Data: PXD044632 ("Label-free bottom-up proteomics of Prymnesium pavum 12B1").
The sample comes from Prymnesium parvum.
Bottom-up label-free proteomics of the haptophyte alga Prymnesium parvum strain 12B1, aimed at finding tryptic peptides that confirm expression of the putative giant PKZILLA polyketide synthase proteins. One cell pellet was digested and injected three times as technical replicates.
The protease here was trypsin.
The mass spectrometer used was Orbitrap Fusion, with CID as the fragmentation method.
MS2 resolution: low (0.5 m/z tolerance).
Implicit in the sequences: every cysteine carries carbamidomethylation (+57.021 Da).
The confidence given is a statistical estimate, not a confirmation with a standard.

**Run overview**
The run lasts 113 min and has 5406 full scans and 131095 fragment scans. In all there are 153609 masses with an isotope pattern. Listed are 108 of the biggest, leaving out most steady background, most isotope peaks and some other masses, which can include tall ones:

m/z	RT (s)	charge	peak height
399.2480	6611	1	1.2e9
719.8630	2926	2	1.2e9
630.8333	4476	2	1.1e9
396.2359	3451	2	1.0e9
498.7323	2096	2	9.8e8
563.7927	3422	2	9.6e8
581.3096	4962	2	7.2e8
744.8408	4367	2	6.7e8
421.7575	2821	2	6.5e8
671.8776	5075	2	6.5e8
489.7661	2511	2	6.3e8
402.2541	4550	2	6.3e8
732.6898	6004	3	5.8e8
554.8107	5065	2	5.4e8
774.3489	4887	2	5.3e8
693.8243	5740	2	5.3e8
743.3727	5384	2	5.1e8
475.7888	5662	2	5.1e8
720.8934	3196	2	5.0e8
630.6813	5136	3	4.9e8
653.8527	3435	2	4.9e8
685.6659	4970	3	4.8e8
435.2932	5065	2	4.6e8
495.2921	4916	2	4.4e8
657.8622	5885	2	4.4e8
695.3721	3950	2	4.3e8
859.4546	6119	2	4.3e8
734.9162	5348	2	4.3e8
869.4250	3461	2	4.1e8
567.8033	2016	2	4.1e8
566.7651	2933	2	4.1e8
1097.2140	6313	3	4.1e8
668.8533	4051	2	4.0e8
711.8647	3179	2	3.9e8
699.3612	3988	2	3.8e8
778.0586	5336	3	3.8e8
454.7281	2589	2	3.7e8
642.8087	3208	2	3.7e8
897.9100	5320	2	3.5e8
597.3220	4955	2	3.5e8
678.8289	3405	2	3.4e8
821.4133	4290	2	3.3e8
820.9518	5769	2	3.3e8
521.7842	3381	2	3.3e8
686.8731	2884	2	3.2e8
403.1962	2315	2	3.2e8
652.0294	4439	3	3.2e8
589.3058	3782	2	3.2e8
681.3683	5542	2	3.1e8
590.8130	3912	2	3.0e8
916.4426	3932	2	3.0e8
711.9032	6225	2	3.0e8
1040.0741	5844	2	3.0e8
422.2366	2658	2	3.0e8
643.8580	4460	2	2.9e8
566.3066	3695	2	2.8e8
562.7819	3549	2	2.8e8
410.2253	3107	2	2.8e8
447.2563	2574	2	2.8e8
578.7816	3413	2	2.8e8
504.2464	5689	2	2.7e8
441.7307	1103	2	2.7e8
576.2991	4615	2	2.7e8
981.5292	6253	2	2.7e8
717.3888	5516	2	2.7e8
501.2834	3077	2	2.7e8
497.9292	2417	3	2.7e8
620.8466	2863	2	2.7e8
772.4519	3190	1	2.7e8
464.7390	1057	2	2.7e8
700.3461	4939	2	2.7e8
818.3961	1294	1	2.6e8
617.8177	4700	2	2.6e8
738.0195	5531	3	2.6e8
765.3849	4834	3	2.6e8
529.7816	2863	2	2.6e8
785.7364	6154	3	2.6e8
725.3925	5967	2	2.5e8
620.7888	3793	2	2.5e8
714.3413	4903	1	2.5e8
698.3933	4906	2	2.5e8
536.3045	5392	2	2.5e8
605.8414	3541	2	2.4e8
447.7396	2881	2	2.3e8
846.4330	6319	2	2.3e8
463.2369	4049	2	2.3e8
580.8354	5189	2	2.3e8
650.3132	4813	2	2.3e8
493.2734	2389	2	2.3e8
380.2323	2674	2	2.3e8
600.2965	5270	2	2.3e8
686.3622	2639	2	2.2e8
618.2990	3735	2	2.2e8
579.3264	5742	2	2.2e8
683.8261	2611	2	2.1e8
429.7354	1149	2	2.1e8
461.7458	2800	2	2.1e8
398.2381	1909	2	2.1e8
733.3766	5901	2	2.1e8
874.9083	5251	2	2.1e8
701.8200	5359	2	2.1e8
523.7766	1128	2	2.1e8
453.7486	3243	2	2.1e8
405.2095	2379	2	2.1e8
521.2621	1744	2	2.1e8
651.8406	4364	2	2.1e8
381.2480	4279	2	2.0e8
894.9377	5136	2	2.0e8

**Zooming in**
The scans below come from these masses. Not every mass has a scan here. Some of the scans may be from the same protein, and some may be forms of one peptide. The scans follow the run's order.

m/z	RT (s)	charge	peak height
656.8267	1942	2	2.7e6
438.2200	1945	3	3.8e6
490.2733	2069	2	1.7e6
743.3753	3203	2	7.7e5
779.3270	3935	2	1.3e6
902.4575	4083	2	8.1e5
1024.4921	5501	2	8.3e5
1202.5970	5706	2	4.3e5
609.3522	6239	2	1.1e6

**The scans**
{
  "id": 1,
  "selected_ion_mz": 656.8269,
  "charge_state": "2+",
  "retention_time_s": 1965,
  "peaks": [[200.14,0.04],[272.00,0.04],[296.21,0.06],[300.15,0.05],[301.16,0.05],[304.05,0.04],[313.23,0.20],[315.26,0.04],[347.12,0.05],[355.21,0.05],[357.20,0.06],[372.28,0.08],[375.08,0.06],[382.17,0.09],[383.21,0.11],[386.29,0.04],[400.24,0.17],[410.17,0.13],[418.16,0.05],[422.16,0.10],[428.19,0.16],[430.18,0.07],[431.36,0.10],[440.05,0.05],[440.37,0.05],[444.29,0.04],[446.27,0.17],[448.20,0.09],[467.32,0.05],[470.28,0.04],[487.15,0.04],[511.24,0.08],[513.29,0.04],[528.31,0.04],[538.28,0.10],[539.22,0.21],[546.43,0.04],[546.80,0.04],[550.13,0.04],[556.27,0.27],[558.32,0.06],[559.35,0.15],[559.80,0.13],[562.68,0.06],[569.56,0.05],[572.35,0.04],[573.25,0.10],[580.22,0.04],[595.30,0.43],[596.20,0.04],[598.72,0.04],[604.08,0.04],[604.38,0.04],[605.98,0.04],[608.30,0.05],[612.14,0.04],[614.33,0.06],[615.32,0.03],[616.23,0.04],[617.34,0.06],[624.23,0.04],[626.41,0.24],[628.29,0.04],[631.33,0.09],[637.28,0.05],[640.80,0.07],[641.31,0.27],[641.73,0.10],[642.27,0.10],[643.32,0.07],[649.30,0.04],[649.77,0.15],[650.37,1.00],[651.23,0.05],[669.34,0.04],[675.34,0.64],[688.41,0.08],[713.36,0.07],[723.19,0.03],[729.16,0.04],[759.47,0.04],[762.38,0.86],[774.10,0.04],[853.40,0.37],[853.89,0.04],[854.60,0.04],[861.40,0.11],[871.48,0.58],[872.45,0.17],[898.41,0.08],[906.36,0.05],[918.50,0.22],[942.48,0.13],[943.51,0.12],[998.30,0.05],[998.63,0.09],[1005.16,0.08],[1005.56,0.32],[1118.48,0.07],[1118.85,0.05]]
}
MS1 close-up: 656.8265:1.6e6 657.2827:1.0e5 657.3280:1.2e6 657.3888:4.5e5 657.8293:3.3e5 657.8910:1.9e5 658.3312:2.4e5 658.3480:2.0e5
Candidate peptides: {"(+42.01)-RRPSSPSCAPR": "90%"}
Annotated peaks:
* 355.21 = b2
* 431.36 = y8^2
* 511.24 = a4
* 539.22 = b4
* 572.35 = y5-18
* 573.25 = y5-17
* 608.30 = b5-18
* 626.41 = b5
* 669.34 = y6-18
* 861.40 = y8
* 942.48 = a8

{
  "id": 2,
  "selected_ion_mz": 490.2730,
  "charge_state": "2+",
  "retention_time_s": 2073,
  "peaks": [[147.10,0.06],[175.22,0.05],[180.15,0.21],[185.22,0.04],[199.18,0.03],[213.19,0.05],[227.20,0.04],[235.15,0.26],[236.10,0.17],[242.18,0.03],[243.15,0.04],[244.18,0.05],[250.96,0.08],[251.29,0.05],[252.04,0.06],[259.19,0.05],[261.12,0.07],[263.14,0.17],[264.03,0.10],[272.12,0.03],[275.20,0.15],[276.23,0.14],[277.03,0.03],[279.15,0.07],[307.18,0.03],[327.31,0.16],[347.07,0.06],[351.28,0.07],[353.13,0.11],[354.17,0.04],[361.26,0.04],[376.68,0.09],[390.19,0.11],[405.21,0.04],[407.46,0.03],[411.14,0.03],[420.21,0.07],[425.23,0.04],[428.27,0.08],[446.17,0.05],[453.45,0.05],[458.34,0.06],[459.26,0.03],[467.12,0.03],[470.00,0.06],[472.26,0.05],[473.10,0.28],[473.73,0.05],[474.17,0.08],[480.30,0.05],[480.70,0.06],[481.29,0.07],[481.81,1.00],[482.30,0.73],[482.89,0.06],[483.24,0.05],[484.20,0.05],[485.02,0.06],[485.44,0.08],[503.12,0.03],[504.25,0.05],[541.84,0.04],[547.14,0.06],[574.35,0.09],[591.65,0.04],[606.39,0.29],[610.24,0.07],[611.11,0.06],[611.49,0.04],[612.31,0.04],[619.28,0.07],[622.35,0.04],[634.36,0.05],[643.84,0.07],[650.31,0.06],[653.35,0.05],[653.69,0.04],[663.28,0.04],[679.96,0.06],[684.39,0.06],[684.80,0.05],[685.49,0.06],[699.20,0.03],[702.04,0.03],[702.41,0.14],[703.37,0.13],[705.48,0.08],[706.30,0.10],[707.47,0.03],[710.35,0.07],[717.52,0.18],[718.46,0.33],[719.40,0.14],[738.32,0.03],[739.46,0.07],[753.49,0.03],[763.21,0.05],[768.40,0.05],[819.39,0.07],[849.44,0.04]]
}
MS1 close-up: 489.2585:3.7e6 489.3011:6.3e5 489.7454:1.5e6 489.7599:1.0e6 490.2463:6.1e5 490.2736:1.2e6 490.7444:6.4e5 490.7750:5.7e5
Candidate peptides: {"YVVDIDKK": "90%"}
Annotated peaks:
* 147.10 = y1
* 235.15 = a2
* 263.14 = b2
* 275.20 = y2
* 390.19 = y3
* 705.48 = b6
* 717.52 = y6

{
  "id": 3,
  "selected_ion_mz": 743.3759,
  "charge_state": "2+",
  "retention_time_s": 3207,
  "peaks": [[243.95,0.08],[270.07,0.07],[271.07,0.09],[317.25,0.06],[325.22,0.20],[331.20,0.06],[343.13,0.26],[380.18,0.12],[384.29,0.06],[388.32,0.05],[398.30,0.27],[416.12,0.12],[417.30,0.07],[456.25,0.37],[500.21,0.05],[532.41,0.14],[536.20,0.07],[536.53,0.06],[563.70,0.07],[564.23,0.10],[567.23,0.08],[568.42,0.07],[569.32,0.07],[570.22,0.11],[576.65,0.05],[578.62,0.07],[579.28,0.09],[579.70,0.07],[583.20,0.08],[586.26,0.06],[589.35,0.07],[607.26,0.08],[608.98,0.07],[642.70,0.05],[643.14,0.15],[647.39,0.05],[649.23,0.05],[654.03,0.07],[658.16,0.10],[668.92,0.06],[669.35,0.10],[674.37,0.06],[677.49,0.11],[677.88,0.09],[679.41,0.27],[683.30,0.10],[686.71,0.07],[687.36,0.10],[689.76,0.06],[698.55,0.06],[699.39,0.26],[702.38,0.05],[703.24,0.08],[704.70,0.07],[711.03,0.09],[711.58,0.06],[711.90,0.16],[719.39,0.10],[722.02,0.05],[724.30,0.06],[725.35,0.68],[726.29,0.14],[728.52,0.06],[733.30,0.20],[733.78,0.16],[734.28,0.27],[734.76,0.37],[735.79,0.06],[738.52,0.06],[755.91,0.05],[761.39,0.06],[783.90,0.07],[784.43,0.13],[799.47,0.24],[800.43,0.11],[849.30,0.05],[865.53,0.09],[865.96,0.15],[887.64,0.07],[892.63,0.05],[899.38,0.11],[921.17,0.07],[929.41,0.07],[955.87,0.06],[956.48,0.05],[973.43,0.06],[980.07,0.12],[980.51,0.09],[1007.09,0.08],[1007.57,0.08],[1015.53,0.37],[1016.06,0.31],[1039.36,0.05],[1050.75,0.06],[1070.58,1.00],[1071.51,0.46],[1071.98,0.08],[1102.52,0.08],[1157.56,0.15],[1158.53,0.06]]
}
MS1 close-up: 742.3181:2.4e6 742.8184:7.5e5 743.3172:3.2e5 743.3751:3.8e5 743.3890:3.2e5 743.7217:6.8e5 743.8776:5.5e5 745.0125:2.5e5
Candidate peptides: {"VASASPSSPAVDLER": "99%"}
Annotated peaks:
* 388.32 = a5
* 398.30 = b5-18
* 416.12 = b5
* 417.30 = y3
* 532.41 = y4
* 579.28 = y11^2
* 669.35 = b8-18
* 687.36 = b8
* 702.38 = y6
* 734.76 = parent-18^2
* 784.43 = b9
* 799.47 = y7
* 800.43 = y7 isotope
* 956.48 = y9-17
* 973.43 = y9
* 1070.58 = y10
* 1071.51 = y10 isotope
* 1157.56 = y11
* 1158.53 = y11 isotope

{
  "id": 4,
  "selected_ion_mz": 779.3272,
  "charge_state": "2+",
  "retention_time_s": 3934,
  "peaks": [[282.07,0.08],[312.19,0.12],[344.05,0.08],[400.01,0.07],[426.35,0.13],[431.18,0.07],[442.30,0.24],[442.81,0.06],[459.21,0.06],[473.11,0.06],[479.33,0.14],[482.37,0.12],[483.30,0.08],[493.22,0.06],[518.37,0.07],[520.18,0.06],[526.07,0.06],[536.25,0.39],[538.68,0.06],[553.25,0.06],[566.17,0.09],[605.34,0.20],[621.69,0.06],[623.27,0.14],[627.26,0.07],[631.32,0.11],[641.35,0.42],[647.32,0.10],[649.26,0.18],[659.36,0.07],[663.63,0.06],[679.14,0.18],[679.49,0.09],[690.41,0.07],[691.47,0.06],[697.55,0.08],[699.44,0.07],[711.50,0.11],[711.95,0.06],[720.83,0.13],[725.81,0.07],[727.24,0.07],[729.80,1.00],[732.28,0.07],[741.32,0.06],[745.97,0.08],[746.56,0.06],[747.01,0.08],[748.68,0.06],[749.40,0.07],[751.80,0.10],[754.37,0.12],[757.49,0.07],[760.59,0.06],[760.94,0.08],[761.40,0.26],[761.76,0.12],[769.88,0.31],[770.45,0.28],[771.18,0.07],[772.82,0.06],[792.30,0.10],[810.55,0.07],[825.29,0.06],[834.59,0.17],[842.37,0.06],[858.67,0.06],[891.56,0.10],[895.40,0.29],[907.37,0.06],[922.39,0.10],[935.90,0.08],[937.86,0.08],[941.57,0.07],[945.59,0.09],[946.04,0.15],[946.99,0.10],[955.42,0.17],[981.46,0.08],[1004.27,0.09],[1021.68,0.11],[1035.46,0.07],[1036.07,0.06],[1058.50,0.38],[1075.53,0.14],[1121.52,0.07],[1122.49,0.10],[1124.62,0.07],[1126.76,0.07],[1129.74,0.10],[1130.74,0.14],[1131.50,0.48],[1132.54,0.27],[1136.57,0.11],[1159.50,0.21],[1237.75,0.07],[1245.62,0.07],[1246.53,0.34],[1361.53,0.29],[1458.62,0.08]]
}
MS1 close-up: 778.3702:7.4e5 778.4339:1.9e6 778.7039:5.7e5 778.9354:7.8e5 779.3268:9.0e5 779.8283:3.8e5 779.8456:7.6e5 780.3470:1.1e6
Candidate peptides: {"VPDSTYDMIGGCDK": "99%"}
Annotated peaks:
* 312.19 = b3
* 479.33 = y4
* 482.37 = b5-18
* 536.25 = y5
* 631.32 = y6-18
* 649.26 = y6
* 729.80 = y13^2
* 769.88 = parent-18^2
* 895.40 = y8
* 1058.50 = y9
* 1136.57 = b11
* 1159.50 = y10
* 1246.53 = y11
* 1361.53 = y12
* 1458.62 = y13

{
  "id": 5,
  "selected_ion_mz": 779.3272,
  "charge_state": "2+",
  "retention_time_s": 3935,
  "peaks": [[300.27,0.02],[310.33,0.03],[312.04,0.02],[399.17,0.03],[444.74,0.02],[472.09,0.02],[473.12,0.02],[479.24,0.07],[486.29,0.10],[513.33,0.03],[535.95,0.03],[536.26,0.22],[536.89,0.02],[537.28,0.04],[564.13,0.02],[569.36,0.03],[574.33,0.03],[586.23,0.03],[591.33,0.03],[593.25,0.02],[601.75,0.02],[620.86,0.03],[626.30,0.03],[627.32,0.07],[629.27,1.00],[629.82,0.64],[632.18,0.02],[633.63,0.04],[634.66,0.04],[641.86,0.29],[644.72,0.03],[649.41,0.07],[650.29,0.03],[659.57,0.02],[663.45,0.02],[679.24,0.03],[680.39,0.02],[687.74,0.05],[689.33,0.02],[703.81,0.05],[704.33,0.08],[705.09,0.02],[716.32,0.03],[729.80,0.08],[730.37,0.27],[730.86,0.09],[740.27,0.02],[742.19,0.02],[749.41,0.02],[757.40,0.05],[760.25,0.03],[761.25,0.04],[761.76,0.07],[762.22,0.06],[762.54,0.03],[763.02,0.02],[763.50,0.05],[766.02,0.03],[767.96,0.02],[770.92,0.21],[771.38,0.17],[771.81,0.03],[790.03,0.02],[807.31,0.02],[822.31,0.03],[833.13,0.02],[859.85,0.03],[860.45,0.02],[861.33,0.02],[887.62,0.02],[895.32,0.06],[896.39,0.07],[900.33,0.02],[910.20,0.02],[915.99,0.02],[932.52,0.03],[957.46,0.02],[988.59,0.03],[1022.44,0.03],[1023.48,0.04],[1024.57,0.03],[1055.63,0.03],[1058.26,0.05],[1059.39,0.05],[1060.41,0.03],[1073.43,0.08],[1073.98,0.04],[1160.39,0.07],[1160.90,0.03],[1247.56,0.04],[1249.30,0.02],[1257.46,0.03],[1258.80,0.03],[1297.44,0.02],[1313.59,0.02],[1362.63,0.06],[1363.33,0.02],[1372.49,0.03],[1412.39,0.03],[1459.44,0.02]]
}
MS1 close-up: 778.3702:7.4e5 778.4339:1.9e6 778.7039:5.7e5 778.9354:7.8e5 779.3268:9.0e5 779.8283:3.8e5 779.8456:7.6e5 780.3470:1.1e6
The same precursor as scan 4 and at about the same time. Shared peaks include that scan's y4, y5, y6, y8 and y13^2.
Candidate peptides: {"VPDSTYDMIGGCDK": "90%"}
Annotated peaks:
* 399.17 = b4
* 479.24 = y4
* 536.26 = y5
* 649.41 = y6
* 650.29 = y6 isotope
* 663.45 = b6
* 729.80 = y13^2
* 760.25 = b7-18
* 895.32 = y8
* 1022.44 = b9

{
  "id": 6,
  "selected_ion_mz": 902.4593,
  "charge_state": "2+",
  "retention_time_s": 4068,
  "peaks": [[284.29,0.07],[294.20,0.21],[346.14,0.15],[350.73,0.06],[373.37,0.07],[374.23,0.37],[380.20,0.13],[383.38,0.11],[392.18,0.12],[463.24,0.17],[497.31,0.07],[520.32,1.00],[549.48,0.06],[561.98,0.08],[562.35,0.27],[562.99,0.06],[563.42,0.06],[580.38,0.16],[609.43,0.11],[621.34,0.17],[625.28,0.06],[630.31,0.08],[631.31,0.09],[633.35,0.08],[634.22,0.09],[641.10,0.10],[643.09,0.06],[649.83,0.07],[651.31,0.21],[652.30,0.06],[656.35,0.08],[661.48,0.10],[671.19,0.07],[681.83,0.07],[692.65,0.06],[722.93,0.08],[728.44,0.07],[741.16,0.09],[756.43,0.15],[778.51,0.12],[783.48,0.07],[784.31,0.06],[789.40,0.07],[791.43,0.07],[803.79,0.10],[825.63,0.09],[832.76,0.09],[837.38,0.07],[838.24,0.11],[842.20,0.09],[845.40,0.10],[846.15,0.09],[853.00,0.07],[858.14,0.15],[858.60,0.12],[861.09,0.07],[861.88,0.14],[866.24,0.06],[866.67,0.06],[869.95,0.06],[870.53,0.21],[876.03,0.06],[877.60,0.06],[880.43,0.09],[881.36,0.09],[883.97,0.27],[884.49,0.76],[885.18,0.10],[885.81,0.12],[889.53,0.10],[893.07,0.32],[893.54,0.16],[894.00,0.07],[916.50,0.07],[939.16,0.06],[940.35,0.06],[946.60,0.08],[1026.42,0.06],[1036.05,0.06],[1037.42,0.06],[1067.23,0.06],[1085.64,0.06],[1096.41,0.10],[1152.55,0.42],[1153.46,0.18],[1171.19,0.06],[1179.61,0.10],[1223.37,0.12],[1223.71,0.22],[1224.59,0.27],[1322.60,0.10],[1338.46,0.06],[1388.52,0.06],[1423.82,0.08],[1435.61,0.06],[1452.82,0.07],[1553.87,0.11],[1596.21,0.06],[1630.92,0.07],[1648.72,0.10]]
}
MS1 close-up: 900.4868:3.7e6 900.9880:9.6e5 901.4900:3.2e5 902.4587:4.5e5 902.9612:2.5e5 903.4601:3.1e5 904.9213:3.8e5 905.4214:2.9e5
Candidate peptides: {"IHTSDASAQDPTVLVLH": "90%"}
Annotated peaks:
* 463.24 = y4-18
* 562.35 = y5-18 or b11^2
* 580.38 = y5
* 625.28 = b6
* 778.51 = y7
* 783.48 = b8
* 893.07 = parent-18^2
* 1026.42 = b10
* 1179.61 = y11
* 1224.59 = b12
* 1452.82 = y14
* 1553.87 = y15
* 1630.92 = b16-18
* 1648.72 = b16

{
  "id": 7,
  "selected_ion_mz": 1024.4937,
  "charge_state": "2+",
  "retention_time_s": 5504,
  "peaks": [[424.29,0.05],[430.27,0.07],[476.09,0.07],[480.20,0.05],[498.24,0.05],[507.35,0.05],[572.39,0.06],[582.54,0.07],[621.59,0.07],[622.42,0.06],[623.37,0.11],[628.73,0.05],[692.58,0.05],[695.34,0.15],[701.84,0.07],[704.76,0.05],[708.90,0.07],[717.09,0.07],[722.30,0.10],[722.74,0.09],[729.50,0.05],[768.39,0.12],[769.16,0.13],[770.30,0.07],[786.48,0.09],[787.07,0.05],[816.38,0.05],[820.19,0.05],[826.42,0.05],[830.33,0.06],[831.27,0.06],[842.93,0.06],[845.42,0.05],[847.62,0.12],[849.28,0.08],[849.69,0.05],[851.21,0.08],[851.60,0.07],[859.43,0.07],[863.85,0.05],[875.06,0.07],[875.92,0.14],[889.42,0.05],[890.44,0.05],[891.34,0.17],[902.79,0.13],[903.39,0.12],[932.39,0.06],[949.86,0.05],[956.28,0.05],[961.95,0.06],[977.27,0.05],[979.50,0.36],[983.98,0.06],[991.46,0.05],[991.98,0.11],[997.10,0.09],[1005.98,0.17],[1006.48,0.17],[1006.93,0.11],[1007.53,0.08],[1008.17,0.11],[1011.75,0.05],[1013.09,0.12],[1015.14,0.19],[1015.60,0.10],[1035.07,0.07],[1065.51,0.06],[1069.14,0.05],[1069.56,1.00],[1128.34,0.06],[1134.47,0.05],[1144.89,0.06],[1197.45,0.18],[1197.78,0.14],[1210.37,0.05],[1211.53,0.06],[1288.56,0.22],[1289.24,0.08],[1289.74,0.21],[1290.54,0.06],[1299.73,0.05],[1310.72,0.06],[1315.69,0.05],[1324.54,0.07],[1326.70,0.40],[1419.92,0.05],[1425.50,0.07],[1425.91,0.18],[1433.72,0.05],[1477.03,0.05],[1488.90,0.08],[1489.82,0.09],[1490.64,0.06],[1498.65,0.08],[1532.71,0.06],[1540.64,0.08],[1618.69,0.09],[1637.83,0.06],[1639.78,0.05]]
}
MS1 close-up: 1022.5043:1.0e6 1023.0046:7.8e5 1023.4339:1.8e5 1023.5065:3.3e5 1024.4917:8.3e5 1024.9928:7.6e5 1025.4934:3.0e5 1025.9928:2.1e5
Candidate peptides: {"LYQAFVEQPNYSQAFSR": "99%"}
Annotated peaks:
* 480.20 = y4
* 623.37 = b5
* 695.34 = y6
* 722.30 = b6
* 851.60 = b7
* 979.50 = b8
* 1015.60 = parent-18^2
* 1069.56 = y9
* 1197.45 = y10
* 1326.70 = y11
* 1425.91 = y12
* 1639.78 = b14

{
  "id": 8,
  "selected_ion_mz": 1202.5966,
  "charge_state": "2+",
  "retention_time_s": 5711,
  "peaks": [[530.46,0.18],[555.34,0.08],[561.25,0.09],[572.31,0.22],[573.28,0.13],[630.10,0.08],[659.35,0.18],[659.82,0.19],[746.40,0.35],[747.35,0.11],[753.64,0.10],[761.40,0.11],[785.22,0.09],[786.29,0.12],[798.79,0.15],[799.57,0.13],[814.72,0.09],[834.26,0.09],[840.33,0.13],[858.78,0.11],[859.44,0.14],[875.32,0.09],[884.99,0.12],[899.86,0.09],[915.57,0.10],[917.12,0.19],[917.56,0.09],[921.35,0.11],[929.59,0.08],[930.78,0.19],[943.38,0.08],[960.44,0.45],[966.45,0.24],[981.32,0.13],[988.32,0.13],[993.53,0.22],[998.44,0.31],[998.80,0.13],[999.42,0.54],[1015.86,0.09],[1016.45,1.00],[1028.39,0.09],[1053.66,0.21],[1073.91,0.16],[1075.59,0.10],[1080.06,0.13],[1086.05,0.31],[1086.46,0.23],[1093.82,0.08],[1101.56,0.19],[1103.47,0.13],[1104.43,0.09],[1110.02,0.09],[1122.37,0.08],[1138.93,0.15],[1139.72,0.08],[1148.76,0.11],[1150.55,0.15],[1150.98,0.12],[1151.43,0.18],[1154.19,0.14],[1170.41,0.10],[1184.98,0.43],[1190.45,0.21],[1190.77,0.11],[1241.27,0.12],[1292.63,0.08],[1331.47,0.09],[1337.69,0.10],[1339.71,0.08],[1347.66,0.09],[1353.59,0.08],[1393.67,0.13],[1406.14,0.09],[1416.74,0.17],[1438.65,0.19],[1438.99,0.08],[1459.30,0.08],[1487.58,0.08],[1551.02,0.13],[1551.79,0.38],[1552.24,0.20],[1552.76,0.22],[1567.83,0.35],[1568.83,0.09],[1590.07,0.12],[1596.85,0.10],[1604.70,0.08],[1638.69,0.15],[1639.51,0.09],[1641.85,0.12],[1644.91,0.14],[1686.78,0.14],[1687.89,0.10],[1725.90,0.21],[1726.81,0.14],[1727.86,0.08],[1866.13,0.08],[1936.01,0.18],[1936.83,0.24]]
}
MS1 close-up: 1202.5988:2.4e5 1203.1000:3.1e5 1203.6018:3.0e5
Candidate peptides: {"LLNQPLSAEFTSDELSSPNSVR": "99%"}
Annotated peaks:
* 555.34 = y5-17
* 572.31 = y5
* 659.35 = y6
* 746.40 = y7
* 747.35 = y7 isotope
* 859.44 = y8
* 966.45 = b9
* 988.32 = y9
* 1103.47 = y10
* 1104.43 = y10 isotope
* 1190.45 = y11
* 1416.74 = b13
* 1438.65 = y13
* 1567.83 = y14
* 1568.83 = y14 isotope
* 1638.69 = y15
* 1639.51 = y15 isotope
* 1641.85 = b15-17
* 1725.90 = y16
* 1726.81 = y16 isotope
* 1936.01 = y18
* 1936.83 = y18 isotope

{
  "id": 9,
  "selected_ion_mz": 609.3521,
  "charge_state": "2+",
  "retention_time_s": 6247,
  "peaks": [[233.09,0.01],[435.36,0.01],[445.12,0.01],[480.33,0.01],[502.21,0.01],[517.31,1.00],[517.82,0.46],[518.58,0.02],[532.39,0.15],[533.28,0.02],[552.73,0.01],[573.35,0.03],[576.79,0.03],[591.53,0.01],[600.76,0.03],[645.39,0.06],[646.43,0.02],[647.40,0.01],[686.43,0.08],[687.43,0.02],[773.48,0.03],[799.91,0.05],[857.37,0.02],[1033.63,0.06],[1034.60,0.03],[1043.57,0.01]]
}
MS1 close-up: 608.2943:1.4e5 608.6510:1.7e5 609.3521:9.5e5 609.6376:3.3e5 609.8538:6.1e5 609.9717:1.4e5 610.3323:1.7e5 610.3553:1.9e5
Candidate peptides: {"LAPYQIPFLR": "99%"}
Annotated peaks:
* 435.36 = y3
* 517.31 = y8^2
* 532.39 = y4
* 533.28 = y4 isotope
* 573.35 = b5
* 645.39 = y5
* 646.43 = y5 isotope
* 686.43 = b6
* 687.43 = b6 isotope
* 773.48 = y6
* 1033.63 = y8
* 1034.60 = y8 isotope
* 1043.57 = b9

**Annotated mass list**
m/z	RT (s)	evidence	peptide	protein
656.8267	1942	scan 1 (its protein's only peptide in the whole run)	(+42.01)-RRPSSPSCAPR	Hexosyltransferase (A0AB34IJQ1) (rests on one peptide)
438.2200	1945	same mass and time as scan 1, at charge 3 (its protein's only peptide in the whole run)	(+42.01)-RRPSSPSCAPR	Hexosyltransferase (A0AB34IJQ1) (rests on one peptide)
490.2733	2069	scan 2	YVVDIDKK	AAA+ ATPase domain-containing protein (A0AB34JAW5)
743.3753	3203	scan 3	VASASPSSPAVDLER	RGS domain-containing protein (A0AB34JM56)
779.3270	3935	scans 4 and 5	VPDSTYDMIGGCDK	AAA+ ATPase domain-containing protein (A0AB34JAW5)
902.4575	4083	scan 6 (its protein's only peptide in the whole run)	IHTSDASAQDPTVLVLH	Uncharacterized protein (A0AB34JYP8) (rests on one peptide)
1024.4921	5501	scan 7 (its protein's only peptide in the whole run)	LYQAFVEQPNYSQAFSR	Auxin efflux carrier (A0AB34K0J7) (rests on one peptide)
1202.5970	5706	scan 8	LLNQPLSAEFTSDELSSPNSVR	RGS domain-containing protein (A0AB34JM56)
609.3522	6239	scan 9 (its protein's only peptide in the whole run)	LAPYQIPFLR	Uncharacterized protein (A0AB34JY92) (rests on one peptide)

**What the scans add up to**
- Scans 2, 4 and 5: 2 peptides of AAA+ ATPase domain-containing protein (AB1Y20_002379, A0AB34JAW5). These scans cover residues 82-89 and 130-143 of its 393 residues.
- Scans 3 and 8: 2 peptides of RGS domain-containing protein (AB1Y20_021472, A0AB34JM56). These scans cover residues 2-38 of its 477 residues.